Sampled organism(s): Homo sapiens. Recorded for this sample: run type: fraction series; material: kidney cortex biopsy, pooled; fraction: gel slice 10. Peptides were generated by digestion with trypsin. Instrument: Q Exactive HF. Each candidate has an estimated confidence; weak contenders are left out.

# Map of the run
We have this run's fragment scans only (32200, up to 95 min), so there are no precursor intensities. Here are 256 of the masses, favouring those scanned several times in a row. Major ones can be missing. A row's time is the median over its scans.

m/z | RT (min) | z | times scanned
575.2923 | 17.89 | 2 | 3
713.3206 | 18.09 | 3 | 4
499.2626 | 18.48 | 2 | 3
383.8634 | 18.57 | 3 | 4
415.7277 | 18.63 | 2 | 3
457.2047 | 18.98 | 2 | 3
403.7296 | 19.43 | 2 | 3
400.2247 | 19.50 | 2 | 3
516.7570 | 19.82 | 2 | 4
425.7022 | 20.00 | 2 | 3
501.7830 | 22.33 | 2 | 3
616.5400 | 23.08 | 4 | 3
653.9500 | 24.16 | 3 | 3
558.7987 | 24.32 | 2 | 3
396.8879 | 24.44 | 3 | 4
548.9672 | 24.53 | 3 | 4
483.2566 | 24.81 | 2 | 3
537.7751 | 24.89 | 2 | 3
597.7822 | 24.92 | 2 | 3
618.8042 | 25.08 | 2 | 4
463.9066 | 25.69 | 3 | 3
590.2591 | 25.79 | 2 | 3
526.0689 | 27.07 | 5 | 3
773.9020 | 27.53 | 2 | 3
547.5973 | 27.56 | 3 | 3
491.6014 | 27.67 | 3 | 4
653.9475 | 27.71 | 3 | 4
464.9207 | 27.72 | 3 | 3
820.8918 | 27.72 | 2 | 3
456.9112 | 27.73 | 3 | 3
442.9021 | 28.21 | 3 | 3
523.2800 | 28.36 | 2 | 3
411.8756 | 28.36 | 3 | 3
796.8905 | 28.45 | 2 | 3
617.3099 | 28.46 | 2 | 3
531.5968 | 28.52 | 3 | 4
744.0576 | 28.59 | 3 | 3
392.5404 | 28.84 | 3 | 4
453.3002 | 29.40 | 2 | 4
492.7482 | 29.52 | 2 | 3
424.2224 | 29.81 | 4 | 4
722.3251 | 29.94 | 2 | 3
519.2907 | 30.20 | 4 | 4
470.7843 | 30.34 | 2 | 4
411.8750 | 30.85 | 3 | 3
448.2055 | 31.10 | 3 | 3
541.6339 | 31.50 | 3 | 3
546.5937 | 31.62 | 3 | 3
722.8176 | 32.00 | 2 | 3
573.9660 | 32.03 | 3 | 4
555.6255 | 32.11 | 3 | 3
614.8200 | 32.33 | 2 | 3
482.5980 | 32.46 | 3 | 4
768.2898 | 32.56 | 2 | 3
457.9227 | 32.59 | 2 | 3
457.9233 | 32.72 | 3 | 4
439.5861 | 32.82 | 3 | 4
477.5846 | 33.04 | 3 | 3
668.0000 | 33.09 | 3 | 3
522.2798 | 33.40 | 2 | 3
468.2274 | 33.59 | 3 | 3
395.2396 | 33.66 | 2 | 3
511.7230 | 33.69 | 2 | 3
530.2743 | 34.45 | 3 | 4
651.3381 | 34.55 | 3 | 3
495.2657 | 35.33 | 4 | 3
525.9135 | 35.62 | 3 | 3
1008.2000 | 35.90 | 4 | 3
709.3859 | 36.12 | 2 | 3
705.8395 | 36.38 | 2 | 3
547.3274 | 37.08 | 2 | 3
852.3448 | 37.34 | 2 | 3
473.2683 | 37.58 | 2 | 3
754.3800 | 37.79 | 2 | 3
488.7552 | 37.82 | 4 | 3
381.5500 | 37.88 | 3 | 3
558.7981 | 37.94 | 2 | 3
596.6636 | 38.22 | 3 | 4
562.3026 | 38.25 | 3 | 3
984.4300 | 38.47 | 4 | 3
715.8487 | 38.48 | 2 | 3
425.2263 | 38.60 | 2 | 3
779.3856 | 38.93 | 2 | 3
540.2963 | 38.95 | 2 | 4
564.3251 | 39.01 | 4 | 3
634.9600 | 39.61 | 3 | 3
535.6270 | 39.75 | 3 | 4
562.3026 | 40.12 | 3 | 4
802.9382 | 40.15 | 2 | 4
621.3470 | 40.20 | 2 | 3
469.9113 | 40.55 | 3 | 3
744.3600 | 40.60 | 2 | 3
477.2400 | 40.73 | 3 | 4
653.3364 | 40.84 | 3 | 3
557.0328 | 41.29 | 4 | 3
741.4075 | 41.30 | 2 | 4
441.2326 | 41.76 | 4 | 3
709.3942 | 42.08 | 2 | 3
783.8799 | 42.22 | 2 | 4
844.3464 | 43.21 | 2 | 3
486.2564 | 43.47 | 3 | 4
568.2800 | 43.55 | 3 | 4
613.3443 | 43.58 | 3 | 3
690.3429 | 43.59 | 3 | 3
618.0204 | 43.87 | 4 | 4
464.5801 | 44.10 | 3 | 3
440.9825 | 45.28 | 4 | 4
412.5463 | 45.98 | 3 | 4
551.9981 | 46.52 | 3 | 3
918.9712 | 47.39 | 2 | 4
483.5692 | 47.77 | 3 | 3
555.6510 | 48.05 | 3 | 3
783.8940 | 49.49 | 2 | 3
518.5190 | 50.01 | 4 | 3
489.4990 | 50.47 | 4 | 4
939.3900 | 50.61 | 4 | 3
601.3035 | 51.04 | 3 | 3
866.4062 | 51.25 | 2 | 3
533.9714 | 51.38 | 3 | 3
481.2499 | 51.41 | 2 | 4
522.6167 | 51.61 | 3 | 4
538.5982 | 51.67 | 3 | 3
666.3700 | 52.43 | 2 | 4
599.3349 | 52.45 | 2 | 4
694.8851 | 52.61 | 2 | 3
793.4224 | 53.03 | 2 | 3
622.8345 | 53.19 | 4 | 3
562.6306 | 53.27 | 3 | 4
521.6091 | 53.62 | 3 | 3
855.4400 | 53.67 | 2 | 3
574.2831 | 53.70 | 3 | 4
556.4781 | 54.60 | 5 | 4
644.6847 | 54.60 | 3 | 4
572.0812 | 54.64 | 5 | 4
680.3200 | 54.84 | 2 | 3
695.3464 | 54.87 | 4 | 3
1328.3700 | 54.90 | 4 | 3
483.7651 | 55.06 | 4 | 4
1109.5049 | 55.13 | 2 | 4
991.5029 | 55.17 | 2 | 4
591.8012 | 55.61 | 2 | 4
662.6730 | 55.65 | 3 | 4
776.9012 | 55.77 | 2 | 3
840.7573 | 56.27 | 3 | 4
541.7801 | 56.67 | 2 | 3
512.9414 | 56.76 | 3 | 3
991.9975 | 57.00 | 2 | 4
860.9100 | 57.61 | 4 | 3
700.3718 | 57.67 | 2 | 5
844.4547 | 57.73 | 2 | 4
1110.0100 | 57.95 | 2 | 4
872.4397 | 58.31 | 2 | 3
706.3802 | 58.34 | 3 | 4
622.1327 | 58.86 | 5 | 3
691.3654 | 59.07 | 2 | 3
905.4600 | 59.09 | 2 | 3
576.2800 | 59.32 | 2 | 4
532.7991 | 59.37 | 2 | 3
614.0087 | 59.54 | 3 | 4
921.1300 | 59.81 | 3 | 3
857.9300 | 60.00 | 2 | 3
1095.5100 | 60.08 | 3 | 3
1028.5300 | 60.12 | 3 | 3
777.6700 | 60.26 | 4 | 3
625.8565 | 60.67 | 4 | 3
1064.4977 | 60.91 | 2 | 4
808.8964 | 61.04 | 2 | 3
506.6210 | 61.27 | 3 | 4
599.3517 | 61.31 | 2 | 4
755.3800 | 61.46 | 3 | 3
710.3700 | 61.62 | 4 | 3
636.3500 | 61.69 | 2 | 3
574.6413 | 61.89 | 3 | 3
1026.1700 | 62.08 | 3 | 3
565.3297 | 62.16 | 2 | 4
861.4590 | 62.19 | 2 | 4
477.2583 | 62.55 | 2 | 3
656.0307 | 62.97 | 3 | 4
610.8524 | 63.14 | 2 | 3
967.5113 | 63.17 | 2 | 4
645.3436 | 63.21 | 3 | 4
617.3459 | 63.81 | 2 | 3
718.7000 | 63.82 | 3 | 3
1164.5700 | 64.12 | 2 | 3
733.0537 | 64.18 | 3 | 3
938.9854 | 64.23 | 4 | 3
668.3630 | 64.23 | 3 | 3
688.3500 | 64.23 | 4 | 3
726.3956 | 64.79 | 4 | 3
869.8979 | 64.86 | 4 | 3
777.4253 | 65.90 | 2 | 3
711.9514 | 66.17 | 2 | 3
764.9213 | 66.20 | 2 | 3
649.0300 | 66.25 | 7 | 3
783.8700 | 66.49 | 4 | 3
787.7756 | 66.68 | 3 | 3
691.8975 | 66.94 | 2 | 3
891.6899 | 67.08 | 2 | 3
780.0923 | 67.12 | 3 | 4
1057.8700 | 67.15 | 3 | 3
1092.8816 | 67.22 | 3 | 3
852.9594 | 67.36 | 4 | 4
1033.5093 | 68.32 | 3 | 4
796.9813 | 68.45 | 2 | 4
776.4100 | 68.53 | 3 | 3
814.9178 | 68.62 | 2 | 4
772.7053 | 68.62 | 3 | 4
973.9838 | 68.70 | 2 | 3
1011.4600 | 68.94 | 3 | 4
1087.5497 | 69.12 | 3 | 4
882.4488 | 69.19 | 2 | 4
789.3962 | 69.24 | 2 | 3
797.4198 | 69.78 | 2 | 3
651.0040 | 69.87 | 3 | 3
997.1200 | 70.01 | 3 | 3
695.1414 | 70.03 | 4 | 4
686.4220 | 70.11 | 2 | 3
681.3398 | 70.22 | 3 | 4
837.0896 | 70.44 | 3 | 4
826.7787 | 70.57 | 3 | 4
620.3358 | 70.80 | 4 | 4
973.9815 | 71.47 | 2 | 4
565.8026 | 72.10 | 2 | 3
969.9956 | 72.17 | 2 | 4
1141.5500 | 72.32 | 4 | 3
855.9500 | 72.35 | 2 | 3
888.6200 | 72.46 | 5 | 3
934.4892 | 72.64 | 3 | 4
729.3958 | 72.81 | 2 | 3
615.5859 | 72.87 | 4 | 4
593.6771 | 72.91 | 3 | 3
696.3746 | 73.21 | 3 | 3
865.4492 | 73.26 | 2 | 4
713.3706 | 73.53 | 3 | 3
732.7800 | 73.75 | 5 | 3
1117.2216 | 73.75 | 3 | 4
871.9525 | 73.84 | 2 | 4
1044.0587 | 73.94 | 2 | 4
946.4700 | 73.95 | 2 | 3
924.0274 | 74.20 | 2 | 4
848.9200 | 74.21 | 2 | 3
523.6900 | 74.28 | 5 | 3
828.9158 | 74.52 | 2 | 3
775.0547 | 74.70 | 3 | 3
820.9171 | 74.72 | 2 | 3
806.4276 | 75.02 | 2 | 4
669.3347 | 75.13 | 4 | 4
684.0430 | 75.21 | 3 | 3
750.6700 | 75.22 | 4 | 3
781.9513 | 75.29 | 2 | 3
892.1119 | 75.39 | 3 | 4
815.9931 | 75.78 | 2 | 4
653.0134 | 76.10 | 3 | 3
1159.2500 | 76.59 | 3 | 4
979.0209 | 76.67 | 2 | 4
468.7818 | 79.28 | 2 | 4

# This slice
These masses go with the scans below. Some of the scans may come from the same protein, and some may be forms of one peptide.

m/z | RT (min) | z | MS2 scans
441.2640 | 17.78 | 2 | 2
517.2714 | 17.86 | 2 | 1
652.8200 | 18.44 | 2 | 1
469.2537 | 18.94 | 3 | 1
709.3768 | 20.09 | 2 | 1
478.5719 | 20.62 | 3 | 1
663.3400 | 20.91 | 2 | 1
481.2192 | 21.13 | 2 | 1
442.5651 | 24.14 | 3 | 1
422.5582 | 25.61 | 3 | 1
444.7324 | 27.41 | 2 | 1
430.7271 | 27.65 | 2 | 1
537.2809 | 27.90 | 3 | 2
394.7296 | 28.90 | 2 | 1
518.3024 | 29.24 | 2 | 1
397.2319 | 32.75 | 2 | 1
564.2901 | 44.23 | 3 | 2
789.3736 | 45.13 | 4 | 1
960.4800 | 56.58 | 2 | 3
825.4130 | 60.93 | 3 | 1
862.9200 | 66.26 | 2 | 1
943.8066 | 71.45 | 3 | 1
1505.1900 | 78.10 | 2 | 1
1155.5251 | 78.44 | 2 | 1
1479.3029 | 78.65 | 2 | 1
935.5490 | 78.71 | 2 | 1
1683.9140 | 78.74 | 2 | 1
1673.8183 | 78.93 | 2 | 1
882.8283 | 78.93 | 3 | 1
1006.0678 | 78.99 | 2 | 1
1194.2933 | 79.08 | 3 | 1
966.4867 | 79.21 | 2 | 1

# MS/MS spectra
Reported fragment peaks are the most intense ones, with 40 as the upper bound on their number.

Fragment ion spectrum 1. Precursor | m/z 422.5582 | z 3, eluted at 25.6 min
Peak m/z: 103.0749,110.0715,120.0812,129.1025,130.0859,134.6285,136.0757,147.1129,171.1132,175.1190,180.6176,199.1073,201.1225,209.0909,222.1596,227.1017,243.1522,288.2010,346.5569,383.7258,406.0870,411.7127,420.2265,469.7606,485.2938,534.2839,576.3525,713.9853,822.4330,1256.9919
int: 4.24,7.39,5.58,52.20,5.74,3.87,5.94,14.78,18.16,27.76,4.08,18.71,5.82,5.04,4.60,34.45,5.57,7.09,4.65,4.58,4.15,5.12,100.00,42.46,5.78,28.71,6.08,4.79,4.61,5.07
Plausible peptides: {"TPEVPAGEGPRR": "highly likely"}
Fragment assignments:
a2	171.1132
y1	175.1190
b2	199.1073
int PE-H2O	209.0909
int PE	227.1017
y4²⁺	243.1522
y8-NH3²⁺	411.7127
y8²⁺	420.2265
y9²⁺	469.7606
y4	485.2938
y10²⁺	534.2839

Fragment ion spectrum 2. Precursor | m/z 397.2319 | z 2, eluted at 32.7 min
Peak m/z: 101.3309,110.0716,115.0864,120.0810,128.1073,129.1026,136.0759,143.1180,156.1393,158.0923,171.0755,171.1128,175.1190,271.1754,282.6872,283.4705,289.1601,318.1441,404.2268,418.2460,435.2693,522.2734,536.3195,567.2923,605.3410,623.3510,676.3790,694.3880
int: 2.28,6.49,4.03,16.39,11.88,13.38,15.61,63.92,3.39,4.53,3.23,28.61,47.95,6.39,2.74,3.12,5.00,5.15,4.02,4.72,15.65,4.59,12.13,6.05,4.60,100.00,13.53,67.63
Plausible peptides: {"VASTFIR": "almost certain"}
Fragment assignments:
imm F	120.0810
a2	143.1180
y1-NH3	158.0923
b2	171.1128
y1	175.1190
y2-NH3	271.1754
y3-NH3	418.2460
y3	435.2693
y4	536.3195
y5-H2O	605.3410
y5	623.3510
y6-H2O	676.3790
y6	694.3880

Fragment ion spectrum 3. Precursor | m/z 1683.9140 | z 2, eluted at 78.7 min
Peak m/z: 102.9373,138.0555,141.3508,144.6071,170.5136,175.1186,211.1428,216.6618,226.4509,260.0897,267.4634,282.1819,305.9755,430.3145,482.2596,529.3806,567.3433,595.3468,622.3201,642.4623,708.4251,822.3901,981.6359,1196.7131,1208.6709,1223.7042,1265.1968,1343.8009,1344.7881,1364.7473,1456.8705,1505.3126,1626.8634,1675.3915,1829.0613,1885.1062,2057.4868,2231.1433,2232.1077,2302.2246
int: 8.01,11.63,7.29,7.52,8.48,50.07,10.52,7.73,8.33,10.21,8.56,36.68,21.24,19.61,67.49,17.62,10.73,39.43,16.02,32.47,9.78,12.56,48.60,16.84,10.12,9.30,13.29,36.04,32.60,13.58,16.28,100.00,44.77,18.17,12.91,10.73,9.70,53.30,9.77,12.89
Plausible peptides: {"DGSVPLAAEILAGGC(+57.02)AGGSQVIFTNPLEIVK(+14.02)IR": "about even"}
Fragment assignments:
y1	175.1186
b3	260.0897
int PLA	282.1819
y3	430.3145
int PLAAE	482.2596
y4	529.3806
int PLAAEI	595.3468
b7-H2O	622.3201
y5	642.4623
b9-H2O	822.3901
y8	981.6359
y10	1196.7131
y11	1343.8009
y12	1456.8705
prec-NH3²⁺	1675.3915
y17	1885.1062

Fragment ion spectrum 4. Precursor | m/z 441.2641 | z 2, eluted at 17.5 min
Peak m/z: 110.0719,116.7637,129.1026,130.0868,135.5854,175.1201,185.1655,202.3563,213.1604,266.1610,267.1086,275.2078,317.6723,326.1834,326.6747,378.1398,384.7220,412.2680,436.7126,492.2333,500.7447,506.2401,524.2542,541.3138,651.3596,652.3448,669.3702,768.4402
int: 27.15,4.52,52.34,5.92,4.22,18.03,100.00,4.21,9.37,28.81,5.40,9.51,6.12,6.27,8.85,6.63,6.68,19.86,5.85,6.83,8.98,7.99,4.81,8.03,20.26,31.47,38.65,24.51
Plausible peptides: {"LVQEHKK": "almost certain"}
Fragment assignments:
imm H	110.0719
y1-H2O	129.1026
y1-NH3	130.0868
a2	185.1655
b2	213.1604
int HK	266.1610
int EH	267.1086
y2	275.2078
y5-H2O²⁺	326.1834
y5-NH3²⁺	326.6747
y6²⁺	384.7220
y3	412.2680
y4	541.3138
y5-H2O	651.3596
y5-NH3	652.3448
y5	669.3702
y6	768.4402

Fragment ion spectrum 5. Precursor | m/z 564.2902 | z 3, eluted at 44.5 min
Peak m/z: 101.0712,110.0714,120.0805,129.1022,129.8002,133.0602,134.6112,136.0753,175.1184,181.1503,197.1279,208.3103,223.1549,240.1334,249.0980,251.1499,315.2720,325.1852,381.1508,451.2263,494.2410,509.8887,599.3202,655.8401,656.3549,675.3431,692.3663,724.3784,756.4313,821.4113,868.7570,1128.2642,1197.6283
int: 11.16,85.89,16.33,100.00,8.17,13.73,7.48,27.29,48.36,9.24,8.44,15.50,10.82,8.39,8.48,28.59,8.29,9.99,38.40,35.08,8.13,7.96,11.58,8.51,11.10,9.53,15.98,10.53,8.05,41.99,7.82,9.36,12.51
Plausible peptides: {"DQHLFTKEQLFER": "almost certain"}
Fragment assignments:
imm Q	101.0712
imm H	110.0714
imm F	120.0805
y1	175.1184
int HL-CO	223.1549
int HL	251.1499
b3	381.1508
y3	451.2263
b4	494.2410
y9²⁺	599.3202
y5-NH3	675.3431
y5	692.3663
y11²⁺	724.3784
y6	821.4113
y9	1197.6283

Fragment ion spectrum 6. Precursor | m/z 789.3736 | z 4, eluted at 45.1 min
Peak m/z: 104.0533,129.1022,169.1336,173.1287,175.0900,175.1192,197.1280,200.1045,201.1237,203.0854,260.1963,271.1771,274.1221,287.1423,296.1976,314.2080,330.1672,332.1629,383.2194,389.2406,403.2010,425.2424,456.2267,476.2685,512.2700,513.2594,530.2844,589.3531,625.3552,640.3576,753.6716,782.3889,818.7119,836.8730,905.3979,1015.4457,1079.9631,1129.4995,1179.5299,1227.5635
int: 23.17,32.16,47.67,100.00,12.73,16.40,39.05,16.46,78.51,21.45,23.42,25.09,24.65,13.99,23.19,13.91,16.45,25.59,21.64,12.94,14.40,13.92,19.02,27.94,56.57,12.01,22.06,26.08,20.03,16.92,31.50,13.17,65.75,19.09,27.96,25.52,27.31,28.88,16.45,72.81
Plausible peptides: {"SIMAAAGVPVVEGYHGEDQSDQC(+57.02)LKEHAR": "highly likely"}
Fragment assignments:
imm M	104.0533
int VP-CO	169.1336
a2	173.1287
int MA-CO	175.0900
y1	175.1192
int VP	197.1280
int AAG	200.1045
b2	201.1237
int MA	203.0854
int C(+57.02)L	274.1221
int VPV	296.1976
b3	332.1629
y3	383.2194
b4	403.2010
int PVVE	425.2424
b5-H2O	456.2267
y8-H2O²⁺	512.2700
y5	640.3576
y21³⁺	818.7119
y14²⁺	836.8730
y15²⁺	905.3979
y17²⁺	1015.4457
y18²⁺	1079.9631
y19²⁺	1129.4995
y21²⁺	1227.5635

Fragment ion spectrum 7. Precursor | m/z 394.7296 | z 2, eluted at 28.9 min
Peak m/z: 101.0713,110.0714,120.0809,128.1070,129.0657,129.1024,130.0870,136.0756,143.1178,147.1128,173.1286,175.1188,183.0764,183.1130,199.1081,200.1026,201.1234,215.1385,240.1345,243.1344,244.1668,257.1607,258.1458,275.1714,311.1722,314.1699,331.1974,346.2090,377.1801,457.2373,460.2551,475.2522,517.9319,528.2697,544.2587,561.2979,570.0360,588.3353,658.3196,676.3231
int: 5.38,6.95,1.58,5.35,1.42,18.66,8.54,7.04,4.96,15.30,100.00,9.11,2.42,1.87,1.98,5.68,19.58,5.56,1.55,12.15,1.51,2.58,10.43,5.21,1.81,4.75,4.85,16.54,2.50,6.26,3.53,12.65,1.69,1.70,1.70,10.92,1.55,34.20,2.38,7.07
Plausible peptides: {"SLLEAQK": "highly likely"}
Fragment assignments:
imm Q	101.0713
y1-H2O	129.1024
y1-NH3	130.0870
y1	147.1128
a2	173.1286
b2-H2O	183.1130
int AQ	200.1026
b2	201.1234
int LE-CO	215.1385
int LE	243.1344
y2-H2O	257.1607
y2-NH3	258.1458
y2	275.1714
int LEA	314.1699
y3	346.2090
y4-H2O	457.2373
y4	475.2522
y5	588.3353

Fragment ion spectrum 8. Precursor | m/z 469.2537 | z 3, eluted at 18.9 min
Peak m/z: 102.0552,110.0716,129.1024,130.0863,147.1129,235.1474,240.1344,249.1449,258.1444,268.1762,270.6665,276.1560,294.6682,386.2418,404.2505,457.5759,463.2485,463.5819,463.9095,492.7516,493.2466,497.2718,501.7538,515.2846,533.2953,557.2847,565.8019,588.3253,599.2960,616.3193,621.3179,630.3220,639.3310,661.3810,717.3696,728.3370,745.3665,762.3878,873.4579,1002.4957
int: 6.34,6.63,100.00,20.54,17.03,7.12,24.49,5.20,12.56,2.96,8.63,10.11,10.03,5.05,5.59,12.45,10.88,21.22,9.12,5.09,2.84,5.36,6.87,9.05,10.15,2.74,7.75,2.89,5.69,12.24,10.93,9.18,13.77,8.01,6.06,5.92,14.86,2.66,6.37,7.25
Plausible peptides: {"NLLIMC(+57.02)KEKEK": "about even", "KEQM(+15.99)RIQSLEK": "less likely"}
Another sequence also explains some of the peaks.
Fragment assignments (best match):
imm E	102.0552
y1-H2O	129.1024
y1-NH3	130.0863
y1	147.1129
y2-H2O	258.1444
y2	276.1560
y3-H2O	386.2418
y3	404.2505
prec-H2O³⁺	463.2485
prec-NH3³⁺	463.5819
b8-H2O²⁺	492.7516
b8-NH3²⁺	493.2466
b8²⁺	501.7538
y4-H2O	515.2846
y4	533.2953
b9-NH3²⁺	557.2847
b9²⁺	565.8019
b10-H2O²⁺	621.3179
b10²⁺	630.3220
y5	661.3810
a6	717.3696
b6-NH3	728.3370
b6	745.3665
b7	873.4579
b8	1002.4957

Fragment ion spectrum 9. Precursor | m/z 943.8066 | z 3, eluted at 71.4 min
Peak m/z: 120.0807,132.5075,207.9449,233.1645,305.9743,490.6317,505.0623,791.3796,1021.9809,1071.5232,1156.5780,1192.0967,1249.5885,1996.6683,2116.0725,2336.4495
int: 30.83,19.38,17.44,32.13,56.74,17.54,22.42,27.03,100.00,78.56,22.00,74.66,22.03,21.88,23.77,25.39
Plausible peptides: {"LFADAGLVC(+57.02)ITSFISPYTQDRNNAR": "highly likely"}
Fragment assignments:
imm F	120.0807
a2	233.1645
y13²⁺	791.3796
y17²⁺	1021.9809
y18²⁺	1071.5232
y20²⁺	1156.5780
y21²⁺	1192.0967
y22²⁺	1249.5885

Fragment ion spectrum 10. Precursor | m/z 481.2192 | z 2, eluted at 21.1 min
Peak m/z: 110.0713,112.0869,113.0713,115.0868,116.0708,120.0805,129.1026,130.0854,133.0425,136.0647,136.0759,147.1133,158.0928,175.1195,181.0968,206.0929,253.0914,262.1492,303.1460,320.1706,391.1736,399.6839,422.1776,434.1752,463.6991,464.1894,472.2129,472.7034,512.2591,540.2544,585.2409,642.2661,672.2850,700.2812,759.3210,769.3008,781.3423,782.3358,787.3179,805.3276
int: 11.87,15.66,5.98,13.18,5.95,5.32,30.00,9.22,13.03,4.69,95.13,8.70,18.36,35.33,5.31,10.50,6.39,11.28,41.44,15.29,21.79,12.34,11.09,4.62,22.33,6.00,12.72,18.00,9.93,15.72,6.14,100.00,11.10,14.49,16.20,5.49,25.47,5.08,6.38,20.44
Plausible peptides: {"YRGYC(+57.02)SR": "almost certain"}
Fragment assignments:
imm R-NH3	112.0869
imm C(cam)	133.0425
imm Y	136.0759
y1-NH3	158.0928
y1	175.1195
y2	262.1492
b2-NH3	303.1460
b2	320.1706
y6-NH3²⁺	391.1736
y6²⁺	399.6839
y3	422.1776
prec-H2O²⁺	472.2129
prec-NH3²⁺	472.7034
a4	512.2591
b4	540.2544
y4	585.2409
y5	642.2661
a5	672.2850
b5	700.2812
a6	759.3210
b6-H2O	769.3008
y6-NH3	781.3423
b6	787.3179

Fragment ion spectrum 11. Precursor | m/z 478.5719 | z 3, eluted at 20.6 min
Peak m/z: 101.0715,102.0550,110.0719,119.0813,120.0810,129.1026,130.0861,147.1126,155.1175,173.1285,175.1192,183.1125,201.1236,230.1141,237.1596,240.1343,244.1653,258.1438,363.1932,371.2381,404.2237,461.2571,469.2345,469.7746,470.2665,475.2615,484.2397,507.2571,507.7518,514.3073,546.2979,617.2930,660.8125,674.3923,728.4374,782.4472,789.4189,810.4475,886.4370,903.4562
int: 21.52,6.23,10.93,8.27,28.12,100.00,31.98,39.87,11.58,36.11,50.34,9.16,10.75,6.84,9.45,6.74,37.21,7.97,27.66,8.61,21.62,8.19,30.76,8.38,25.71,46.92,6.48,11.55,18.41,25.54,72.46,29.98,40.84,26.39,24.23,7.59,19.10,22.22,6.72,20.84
Plausible peptides: {"LSSDQNDKAASAAR": "almost certain"}
Fragment assignments:
imm Q	101.0715
a2	173.1285
y1	175.1192
b2-H2O	183.1125
b2	201.1236
int AAS	230.1141
y4	404.2237
y5	475.2615
y10-H2O²⁺	507.2571
y10-NH3²⁺	507.7518
y6	546.2979
y12²⁺	617.2930
y13²⁺	660.8125
y7	674.3923
y8	789.4189
y9-NH3	886.4370
y9	903.4562

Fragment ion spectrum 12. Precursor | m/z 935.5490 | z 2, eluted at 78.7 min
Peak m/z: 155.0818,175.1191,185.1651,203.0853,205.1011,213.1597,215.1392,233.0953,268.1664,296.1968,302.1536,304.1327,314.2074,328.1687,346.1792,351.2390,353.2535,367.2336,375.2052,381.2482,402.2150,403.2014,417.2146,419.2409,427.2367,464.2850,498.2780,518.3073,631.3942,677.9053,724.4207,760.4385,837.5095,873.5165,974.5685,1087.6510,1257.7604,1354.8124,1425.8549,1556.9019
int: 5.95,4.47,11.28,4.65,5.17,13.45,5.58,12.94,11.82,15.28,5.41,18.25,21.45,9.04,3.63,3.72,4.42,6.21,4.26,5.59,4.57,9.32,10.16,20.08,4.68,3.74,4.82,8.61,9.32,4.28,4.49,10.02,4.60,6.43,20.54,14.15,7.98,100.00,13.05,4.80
Plausible peptides: {"VLTMAPGLITLEIVPFR": "almost certain"}
Fragment assignments:
int PG	155.0818
y1	175.1191
a2	185.1651
int MA	203.0853
int TM-CO	205.1011
b2	213.1597
int LT	215.1392
int TM	233.0953
int PGL	268.1664
b3-H2O	296.1968
int TMA	304.1327
b3	314.2074
int LTM-H2O	328.1687
int LTM	346.1792
int PGLI	381.2482
y3-NH3	402.2150
int LTMA	417.2146
y3	419.2409
b4-H2O	427.2367
b5-H2O	498.2780
y4	518.3073
y5	631.3942
y12²⁺	677.9053
y6	760.4385
y7	873.5165
y8	974.5685
y9	1087.6510
y11	1257.7604
y12	1354.8124
y13	1425.8549
y14	1556.9019

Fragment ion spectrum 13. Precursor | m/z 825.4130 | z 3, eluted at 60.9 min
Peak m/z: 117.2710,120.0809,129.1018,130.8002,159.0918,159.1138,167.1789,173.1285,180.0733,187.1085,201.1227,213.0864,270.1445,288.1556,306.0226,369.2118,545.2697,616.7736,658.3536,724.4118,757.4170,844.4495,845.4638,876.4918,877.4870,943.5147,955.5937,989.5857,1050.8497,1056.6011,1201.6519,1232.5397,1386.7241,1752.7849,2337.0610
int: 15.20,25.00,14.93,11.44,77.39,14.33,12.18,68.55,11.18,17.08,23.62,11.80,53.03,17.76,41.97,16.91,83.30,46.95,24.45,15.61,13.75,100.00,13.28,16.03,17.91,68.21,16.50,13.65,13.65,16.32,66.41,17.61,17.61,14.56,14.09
Plausible peptides: {"M(+15.99)GLKDTPTQEDWLVSVLPEGSR": "highly likely"}
Fragment assignments:
imm W	159.0918
int VS-CO	159.1138
int VS	187.1085
y5	545.2697
b11²⁺	616.7736
y6	658.3536
y7	757.4170
y8	844.4495
y9	943.5147
y10	1056.6011
b11	1232.5397

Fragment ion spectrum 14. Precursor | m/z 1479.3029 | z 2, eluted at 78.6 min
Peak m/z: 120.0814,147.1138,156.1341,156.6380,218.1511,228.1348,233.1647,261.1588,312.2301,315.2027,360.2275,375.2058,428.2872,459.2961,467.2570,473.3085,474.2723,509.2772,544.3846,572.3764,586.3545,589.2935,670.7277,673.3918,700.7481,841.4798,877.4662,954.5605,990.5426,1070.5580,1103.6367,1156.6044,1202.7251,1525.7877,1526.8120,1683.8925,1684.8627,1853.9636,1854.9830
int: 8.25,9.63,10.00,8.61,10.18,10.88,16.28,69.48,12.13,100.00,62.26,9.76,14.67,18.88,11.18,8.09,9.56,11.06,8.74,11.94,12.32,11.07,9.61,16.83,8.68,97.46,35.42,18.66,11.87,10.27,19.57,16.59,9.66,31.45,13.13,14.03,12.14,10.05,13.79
Plausible peptides: {"FLVVLNFGDVGLSAGLQASDLPASASLPAK": "almost certain"}
Fragment assignments:
imm F	120.0814
y1	147.1138
y2	218.1511
int LN	228.1348
a2	233.1647
b2	261.1588
int LVV	312.2301
y3	315.2027
b3	360.2275
y4	428.2872
b4	459.2961
int VLNF	474.2723
a5	544.3846
b5	572.3764
y6	586.3545
y7	673.3918
y9	841.4798
y10	954.5605
y12	1156.6044
y18	1683.8925

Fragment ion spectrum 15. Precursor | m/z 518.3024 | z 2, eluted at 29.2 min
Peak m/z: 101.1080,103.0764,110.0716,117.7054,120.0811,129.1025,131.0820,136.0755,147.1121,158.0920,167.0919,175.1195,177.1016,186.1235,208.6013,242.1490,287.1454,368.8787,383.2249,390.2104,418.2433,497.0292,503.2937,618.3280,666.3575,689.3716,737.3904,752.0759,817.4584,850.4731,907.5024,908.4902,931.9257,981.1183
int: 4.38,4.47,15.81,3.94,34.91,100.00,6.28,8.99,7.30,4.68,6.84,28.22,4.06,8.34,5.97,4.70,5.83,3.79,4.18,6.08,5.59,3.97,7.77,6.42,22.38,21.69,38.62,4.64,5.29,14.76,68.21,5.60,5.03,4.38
Plausible peptides: {"KGLAYIQSR": "almost certain"}
Fragment assignments:
a1	101.1080
imm Y	136.0755
y1-NH3	158.0920
y1	175.1195
b2	186.1235
int IQ	242.1490
y3	390.2104
y4	503.2937
y5	666.3575
y6	737.3904
y7	850.4731
y8	907.5024

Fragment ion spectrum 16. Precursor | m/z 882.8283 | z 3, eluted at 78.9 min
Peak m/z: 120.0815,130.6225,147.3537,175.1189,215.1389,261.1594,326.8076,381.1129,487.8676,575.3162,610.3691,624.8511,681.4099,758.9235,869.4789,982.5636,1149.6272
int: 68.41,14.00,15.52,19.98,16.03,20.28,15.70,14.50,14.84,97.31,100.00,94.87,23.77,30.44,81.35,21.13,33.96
Plausible peptides: {"DPLPGRSDVLVVVVSMLSTAPQPIR": "highly likely"}
Fragment assignments:
y1	175.1189
b11²⁺	575.3162
y5	610.3691
b12²⁺	624.8511
y6	681.4099
b15-NH3²⁺	758.9235
y8	869.4789
y9	982.5636
b11	1149.6272

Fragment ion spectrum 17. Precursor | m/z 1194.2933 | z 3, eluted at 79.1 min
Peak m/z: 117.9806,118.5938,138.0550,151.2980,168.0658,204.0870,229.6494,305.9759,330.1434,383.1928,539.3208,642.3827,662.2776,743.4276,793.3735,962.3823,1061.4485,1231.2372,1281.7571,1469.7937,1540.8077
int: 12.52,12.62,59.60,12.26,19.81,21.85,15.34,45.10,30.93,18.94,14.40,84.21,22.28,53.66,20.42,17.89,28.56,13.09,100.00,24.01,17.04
Plausible peptides: {"(+42.01)-ASFANEDGQVSPGSLLLAGAIAGMPAASLVTPADVIK": "less likely"}
Fragment assignments:
b3-H2O	330.1434
int PADV	383.1928
int PAASLV	539.3208
y6	642.3827
b6	662.2776
y7	743.4276
b9	962.3823
b10	1061.4485
y15	1469.7937

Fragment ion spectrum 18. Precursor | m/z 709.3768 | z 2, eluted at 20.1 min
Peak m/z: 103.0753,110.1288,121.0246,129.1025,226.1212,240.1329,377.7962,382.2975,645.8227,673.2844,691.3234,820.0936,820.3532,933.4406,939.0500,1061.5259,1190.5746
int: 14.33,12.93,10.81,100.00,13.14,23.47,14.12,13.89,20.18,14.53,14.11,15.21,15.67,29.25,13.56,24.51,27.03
Plausible peptides: {"KVEKLEQQC(+57.02)QK": "almost certain"}
Fragment assignments:
y1-H2O	129.1025
y5	691.3234
y6	820.3532
y7	933.4406
y8	1061.5259
y9	1190.5746

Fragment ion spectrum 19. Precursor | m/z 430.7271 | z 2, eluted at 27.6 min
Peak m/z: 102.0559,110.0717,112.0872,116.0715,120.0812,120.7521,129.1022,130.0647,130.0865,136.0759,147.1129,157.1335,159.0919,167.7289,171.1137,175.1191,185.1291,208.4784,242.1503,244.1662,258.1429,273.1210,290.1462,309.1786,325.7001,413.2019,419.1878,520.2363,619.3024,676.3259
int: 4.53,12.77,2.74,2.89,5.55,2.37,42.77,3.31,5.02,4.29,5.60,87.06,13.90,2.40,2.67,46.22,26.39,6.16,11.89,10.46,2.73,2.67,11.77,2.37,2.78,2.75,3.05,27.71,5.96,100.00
Plausible peptides: {"ALGVTEDR": "almost certain"}
Fragment assignments:
imm E	102.0559
imm R-NH3	112.0872
a2	157.1335
int LG	171.1137
y1	175.1191
b2	185.1291
b3	242.1503
int GVT	258.1429
y2-NH3	273.1210
y2	290.1462
y3	419.1878
y4	520.2363
y5	619.3024
y6	676.3259

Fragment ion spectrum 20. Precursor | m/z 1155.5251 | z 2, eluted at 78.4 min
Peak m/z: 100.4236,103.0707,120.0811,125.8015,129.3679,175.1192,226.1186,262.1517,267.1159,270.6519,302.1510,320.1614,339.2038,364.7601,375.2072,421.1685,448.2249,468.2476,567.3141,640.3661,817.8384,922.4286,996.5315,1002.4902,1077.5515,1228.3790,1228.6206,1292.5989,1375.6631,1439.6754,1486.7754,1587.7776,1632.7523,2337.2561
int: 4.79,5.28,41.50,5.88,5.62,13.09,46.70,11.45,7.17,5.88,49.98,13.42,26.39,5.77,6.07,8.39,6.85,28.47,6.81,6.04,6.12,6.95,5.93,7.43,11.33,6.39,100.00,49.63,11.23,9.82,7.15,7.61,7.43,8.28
Plausible peptides: {"ATFMYEQFPELM(+15.99)NMLWSR": "about even", "ATFMYEQFPELMNM(+15.99)LWSR": "less likely"}
The site of the modification is ambiguous.
Fragment assignments (best match):
imm F	120.0811
y1	175.1192
y2	262.1517
b3-H2O	302.1510
b3	320.1614
int YEQ	421.1685
y3	448.2249
y10-CH4SO	1228.6206
y10	1292.5989
y11	1439.6754

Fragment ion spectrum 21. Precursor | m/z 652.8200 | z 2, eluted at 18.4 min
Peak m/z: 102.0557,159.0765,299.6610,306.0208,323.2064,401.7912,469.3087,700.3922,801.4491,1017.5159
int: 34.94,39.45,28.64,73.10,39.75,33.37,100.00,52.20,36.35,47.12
Plausible peptides: {"ASEDTTSGSPPKK": "highly likely"}
Fragment assignments:
imm E	102.0557
b2	159.0765
int PPK	323.2064
y4	469.3087
y7	700.3922
y8	801.4491
y10	1017.5159

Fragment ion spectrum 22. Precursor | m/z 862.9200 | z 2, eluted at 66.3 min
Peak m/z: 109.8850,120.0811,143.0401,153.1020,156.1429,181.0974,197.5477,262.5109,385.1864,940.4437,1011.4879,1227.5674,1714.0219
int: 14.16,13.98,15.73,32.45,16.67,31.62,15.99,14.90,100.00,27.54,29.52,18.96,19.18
Plausible peptides: {"QQQIDTGENLYKC(+57.02)K": "about even"}
Fragment assignments:
b3	385.1864
y8	1011.4879
y10	1227.5674

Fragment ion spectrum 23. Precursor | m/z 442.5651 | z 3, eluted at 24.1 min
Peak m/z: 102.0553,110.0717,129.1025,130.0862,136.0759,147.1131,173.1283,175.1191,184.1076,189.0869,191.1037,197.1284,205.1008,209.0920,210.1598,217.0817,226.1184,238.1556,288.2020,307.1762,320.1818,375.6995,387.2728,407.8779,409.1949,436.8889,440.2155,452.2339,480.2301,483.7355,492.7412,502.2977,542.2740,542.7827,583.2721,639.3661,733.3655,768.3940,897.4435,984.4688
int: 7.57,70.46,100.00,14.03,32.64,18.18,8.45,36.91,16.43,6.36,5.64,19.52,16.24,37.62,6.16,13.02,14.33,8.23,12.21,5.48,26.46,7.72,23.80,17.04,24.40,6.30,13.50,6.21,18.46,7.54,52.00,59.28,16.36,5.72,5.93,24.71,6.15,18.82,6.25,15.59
Plausible peptides: {"NKVSEEHDVLR": "almost certain"}
Fragment assignments:
imm E	102.0553
imm H	110.0717
y1	175.1191
int SE-CO	189.0869
int SE	217.0817
b2-NH3	226.1184
y2	288.2020
y5²⁺	320.1818
y6-H2O²⁺	375.6995
y3	387.2728
prec-NH3³⁺	436.8889
y7-H2O²⁺	440.2155
y8-H2O²⁺	483.7355
y8²⁺	492.7412
y4	502.2977
y9²⁺	542.2740
y6	768.3940
y7	897.4435
y8	984.4688

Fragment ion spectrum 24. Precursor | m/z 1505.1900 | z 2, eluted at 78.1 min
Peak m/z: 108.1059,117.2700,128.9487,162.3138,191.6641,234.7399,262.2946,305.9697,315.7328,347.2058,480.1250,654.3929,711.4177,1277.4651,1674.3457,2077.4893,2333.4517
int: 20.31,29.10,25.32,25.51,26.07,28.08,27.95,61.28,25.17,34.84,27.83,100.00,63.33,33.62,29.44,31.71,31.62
Plausible peptides: {"ELDWASIN(+0.98)GFC(+57.02)EQLNEDFEGPPLATR": "less likely", "ELDWASINGFC(+57.02)EQLNEDFEGPPLATR via the M+1 peak": "less likely"}
The extra dalton could be deamidation or an isotope peak.
Fragment assignments (best match):
y3	347.2058
y6	654.3929
y7	711.4177

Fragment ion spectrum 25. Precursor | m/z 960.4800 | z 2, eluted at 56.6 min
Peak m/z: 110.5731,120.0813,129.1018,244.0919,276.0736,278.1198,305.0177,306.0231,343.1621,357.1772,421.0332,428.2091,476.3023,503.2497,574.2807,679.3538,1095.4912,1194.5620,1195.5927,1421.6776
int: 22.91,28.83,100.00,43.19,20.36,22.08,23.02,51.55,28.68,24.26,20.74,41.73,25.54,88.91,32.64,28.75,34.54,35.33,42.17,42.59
Plausible peptides: {"DIQAAGGIVTAEDLNNYR": "highly likely"}
Fragment assignments:
b3	357.1772
b4	428.2091
y5	679.3538
y9	1095.4912
y10	1194.5620
y13	1421.6776

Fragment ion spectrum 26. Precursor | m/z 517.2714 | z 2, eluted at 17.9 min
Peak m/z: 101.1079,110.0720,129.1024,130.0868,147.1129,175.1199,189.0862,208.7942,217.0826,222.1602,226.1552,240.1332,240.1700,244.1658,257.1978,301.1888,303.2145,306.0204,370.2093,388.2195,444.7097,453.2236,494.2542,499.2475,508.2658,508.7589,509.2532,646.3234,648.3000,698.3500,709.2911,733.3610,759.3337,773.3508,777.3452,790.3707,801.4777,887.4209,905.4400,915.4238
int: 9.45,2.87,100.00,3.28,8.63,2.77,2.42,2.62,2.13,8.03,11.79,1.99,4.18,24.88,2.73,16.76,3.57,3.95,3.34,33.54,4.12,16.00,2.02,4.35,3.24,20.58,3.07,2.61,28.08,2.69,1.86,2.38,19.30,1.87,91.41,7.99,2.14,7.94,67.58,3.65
Plausible peptides: {"KKEMESGPK": "almost certain"}
Fragment assignments:
a1	101.1079
y1-H2O	129.1024
y1-NH3	130.0868
y1	147.1129
int ES-CO	189.0862
int ES	217.0826
y2-H2O	226.1552
b2-NH3	240.1700
y2	244.1658
b2	257.1978
y3	301.1888
y4-H2O	370.2093
y4	388.2195
y8-NH3²⁺	444.7097
y8²⁺	453.2236
y5-H2O	499.2475
prec-H2O²⁺	508.2658
prec-NH3²⁺	508.7589
b5	646.3234
y6	648.3000
b6	733.3610
y7-H2O	759.3337
b7-NH3	773.3508
y7	777.3452
b7	790.3707
y8	905.4400

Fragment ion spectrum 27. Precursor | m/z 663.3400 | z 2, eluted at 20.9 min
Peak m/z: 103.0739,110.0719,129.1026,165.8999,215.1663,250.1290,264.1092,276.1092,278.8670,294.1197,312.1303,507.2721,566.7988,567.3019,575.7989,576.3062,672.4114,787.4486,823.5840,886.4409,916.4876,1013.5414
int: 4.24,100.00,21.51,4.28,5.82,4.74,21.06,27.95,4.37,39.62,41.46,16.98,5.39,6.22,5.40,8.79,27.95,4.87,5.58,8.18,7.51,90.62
Plausible peptides: {"SSHPEDLRAANK via the M+1 peak": "highly likely"}
Fragment assignments:
imm H	110.0719
y1-H2O	129.1026
b3-H2O	294.1197
b3	312.1303
y9²⁺	507.2721
y10-H2O²⁺	566.7988
y10-H2O²⁺ isotope	567.3019
y10²⁺	575.7989
y6	672.4114
y7	787.4486
y8	916.4876
y9	1013.5414

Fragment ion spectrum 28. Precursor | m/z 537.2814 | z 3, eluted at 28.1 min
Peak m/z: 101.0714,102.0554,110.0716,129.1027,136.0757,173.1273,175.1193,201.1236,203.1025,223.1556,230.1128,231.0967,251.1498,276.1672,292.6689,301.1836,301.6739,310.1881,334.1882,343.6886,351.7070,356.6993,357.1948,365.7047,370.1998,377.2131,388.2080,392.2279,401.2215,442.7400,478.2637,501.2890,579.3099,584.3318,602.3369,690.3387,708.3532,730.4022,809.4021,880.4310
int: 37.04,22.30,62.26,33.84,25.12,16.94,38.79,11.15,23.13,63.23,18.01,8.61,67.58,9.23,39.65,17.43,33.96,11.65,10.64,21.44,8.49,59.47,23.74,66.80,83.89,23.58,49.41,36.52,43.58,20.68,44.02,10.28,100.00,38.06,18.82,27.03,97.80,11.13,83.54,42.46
Plausible peptides: {"HIHITQATETTTTR": "almost certain"}
Fragment assignments:
imm Q	101.0714
imm E	102.0554
imm H	110.0716
y1	175.1193
int TT	203.1025
a2	223.1556
int TQ	230.1128
int TE	231.0967
b2	251.1498
y2	276.1672
b5-H2O²⁺	292.6689
b5²⁺	301.6739
b6-H2O²⁺	356.6993
b6-NH3²⁺	357.1948
b6²⁺	365.7047
b3-H2O	370.1998
y3	377.2131
b3	388.2080
b7²⁺	401.2215
b8-H2O²⁺	442.7400
y4	478.2637
b4	501.2890
y5	579.3099
b5-H2O	584.3318
b5	602.3369
y6-H2O	690.3387
y6	708.3532
b6	730.4022
y7	809.4021
y8	880.4310

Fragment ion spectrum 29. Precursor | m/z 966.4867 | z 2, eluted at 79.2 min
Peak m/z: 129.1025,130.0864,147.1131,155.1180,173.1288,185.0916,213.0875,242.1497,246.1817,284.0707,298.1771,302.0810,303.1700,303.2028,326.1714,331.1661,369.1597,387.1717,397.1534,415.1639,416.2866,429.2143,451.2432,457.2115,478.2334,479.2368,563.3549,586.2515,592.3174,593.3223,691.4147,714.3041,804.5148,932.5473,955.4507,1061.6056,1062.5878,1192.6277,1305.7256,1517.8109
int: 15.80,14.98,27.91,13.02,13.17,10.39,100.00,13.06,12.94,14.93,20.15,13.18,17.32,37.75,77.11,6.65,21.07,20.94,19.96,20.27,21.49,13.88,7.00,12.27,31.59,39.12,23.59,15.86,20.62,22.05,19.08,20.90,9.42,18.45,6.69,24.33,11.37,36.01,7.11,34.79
Plausible peptides: {"C(+39.99)ASIPDIMEQLQFIGVK": "more likely than not"}
Fragment assignments:
y1-H2O	129.1025
y1-NH3	130.0864
y1	147.1131
y2	246.1817
b3-H2O	284.0707
int SIP	298.1771
b3	302.0810
y3	303.2028
int IPD	326.1714
a4	387.1717
b4-H2O	397.1534
b4	415.1639
y4	416.2866
int PDIM	457.2115
y5	563.3549
int PDIME	586.2515
y6	691.4147
y8	932.5473
y9	1061.6056
y10	1192.6277
y11	1305.7256
y13	1517.8109

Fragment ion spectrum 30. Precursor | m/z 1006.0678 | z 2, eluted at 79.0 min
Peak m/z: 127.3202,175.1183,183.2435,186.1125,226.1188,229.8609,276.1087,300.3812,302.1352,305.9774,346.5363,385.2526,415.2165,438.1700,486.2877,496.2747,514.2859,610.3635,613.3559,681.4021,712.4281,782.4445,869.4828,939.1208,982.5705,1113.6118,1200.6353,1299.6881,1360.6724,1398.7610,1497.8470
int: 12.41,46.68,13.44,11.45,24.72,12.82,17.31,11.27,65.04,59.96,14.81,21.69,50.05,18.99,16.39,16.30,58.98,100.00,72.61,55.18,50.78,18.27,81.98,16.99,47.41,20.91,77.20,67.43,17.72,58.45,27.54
Against scan 16, this peptide measures about 635.34 Da lighter. The peaks in common include scan 16's y1, y5, y6, y8 and y9. Shifted by that mass: scan 16's b11 to 514.2859 (b5 here).
Plausible peptides: {"SDVLVVVVSMLSTAPQPIR": "almost certain"}
Fragment assignments:
y1	175.1183
int PQ	226.1188
b3	302.1352
y3	385.2526
b4	415.2165
a5	486.2877
b5-H2O	496.2747
b5	514.2859
y5	610.3635
b6	613.3559
y6	681.4021
b7	712.4281
y7	782.4445
y8	869.4828
y9	982.5705
y10	1113.6118
y11	1200.6353
y12	1299.6881
y13	1398.7610
y14	1497.8470

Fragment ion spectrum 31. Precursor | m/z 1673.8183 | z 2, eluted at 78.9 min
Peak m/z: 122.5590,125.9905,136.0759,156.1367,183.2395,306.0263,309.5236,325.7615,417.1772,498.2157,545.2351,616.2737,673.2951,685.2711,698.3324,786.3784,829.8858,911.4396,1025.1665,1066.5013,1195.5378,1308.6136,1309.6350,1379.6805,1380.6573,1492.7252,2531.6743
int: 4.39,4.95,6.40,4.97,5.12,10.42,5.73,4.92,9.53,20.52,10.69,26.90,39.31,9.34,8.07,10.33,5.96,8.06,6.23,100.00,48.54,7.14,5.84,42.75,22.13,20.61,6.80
Plausible peptides: {"(-17.03)-QAAYQAGLASPENSEQLIIALEPEAASIYC(+57.02)R": "highly likely"}
Fragment assignments:
imm Y	136.0759
b4	417.1772
y3	498.2157
b5	545.2351
b6	616.2737
b7	673.2951
y5	698.3324
b8	786.3784
y9	1066.5013
y10	1195.5378
y11	1308.6136
y12	1379.6805
y13	1492.7252

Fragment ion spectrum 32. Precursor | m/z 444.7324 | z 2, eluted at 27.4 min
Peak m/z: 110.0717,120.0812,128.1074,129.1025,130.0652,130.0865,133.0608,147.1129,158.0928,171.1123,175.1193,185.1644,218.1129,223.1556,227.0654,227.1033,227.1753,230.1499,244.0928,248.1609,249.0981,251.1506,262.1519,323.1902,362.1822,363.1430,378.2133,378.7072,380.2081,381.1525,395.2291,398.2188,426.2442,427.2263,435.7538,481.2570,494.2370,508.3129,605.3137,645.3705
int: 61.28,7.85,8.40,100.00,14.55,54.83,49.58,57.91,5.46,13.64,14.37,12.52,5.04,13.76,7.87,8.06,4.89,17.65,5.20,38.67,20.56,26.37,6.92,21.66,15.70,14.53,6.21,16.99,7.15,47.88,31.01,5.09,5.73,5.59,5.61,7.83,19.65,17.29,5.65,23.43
Against scan 5, this peptide measures about 802.40 Da lighter. Shared peaks include that scan's b3 and b4. Shifted by that mass: scan 5's y9 to 395.2291 (y3 here).
Plausible peptides: {"DQHLFTK": "almost certain"}
Fragment assignments:
imm H	110.0717
imm F	120.0812
y1-H2O	129.1025
y1-NH3	130.0865
y1	147.1129
int HL-CO	223.1556
b2-NH3	227.0654
y2-H2O	230.1499
b2	244.0928
y2	248.1609
int HL	251.1506
y5²⁺	323.1902
b3-H2O	363.1430
y6-H2O²⁺	378.2133
y6-NH3²⁺	378.7072
b3	381.1525
y3	395.2291
int HLF	398.2188
b4	494.2370
y4	508.3129
y5	645.3705

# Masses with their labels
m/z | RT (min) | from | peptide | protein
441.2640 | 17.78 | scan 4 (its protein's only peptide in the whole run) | LVQEHKK | MAP3K7 (rests on one peptide)
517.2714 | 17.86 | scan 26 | KKEMESGPK | HCLS1
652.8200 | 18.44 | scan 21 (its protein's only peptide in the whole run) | ASEDTTSGSPPKK | API5 (rests on one peptide)
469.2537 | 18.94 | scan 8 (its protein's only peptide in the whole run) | NLLIMC(+57.02)KEKEK (uncertain) | HAUS8, if the peptide is right (rests on one peptide)
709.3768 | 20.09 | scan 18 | KVEKLEQQC(+57.02)QK | EXOC5
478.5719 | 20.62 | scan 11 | LSSDQNDKAASAAR | LMNB2
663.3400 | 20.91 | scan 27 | SSHPEDLRAANK via the M+1 peak | GGA1
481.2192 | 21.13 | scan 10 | YRGYC(+57.02)SR | SRP68
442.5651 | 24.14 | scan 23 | NKVSEEHDVLR | HCLS1
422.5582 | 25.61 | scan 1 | TPEVPAGEGPRR | TRIOBP
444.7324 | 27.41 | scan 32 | DQHLFTK | SPG7
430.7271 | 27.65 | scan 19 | ALGVTEDR | LETM1
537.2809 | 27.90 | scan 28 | HIHITQATETTTTR | CLINT1
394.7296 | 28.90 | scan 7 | SLLEAQK | TBC1D23 (or a close relative)
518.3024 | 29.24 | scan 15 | KGLAYIQSR | TBC1D23
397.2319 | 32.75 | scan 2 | VASTFIR | SELENOO
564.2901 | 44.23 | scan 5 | DQHLFTKEQLFER | SPG7
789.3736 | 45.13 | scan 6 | SIMAAAGVPVVEGYHGEDQSDQC(+57.02)LKEHAR | MCCC1
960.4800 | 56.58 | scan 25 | DIQAAGGIVTAEDLNNYR | GGT1 (or a close relative)
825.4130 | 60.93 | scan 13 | M(+15.99)GLKDTPTQEDWLVSVLPEGSR | XPNPEP1
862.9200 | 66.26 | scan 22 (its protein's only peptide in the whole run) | QQQIDTGENLYKC(+57.02)K (uncertain) | ZNF267, if the peptide is right (rests on one peptide)
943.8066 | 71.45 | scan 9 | LFADAGLVC(+57.02)ITSFISPYTQDRNNAR | PAPSS1
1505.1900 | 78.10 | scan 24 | ELDWASIN(+0.98)GFC(+57.02)EQLNEDFEGPPLATR (only a guess) | GGA1, if the peptide is right
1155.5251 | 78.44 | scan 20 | ATFMYEQFPELM(+15.99)NMLWSR (site uncertain) | CLINT1
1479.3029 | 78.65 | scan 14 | FLVVLNFGDVGLSAGLQASDLPASASLPAK | SLC3A2
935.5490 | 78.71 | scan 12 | VLTMAPGLITLEIVPFR | PAPSS1
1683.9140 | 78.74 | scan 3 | DGSVPLAAEILAGGC(+57.02)AGGSQVIFTNPLEIVK(+14.02)IR (only a guess) | SLC25A13, if the peptide is right
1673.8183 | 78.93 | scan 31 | (-17.03)-QAAYQAGLASPENSEQLIIALEPEAASIYC(+57.02)R | HSPA12A
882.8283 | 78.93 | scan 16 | DPLPGRSDVLVVVVSMLSTAPQPIR | GGA1
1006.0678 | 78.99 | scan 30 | SDVLVVVVSMLSTAPQPIR | GGA1
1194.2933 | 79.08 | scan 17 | (+42.01)-ASFANEDGQVSPGSLLLAGAIAGMPAASLVTPADVIK (only a guess) | SLC25A13, if the peptide is right
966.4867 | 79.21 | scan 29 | C(+39.99)ASIPDIMEQLQFIGVK (uncertain) | MOXD1, if the peptide is right

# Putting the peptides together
- Scans 5 and 32: 2 peptides of Mitochondrial inner membrane m-AAA protease component paraplegin (SPG7, Q9UQ90). These scans cover residues 613-625 of its 795 residues.
- Scans 7 and 15: 2 peptides of TBC1 domain family member 23 (TBC1D23, Q9NUY8). These scans cover residues 378-384 and 627-635 of its 699 residues. 1 of the peptides could also come from a close relative.
- Scans 9 and 12: 2 peptides of Bifunctional 3'-phosphoadenosine 5'-phosphosulfate synthase 1 (PAPSS1, O43252). These scans cover residues 119-143 and 545-561 of its 624 residues.
- Scans 16, 27 and 30: 3 peptides of ADP-ribosylation factor-binding protein GGA1 (GGA1, Q9UJY5). These scans cover residues 184-195 and 532-556 of its 639 residues. Scan 24 may belong here too.
- Scans 20 and 28: 2 peptides of Clathrin interactor 1 (CLINT1, Q14677). These scans cover residues 50-67 and 261-274 of its 625 residues.
- Scans 23 and 26: 2 peptides of Hematopoietic lineage cell-specific protein (HCLS1, P14317). These scans cover residues 59-78 of its 486 residues.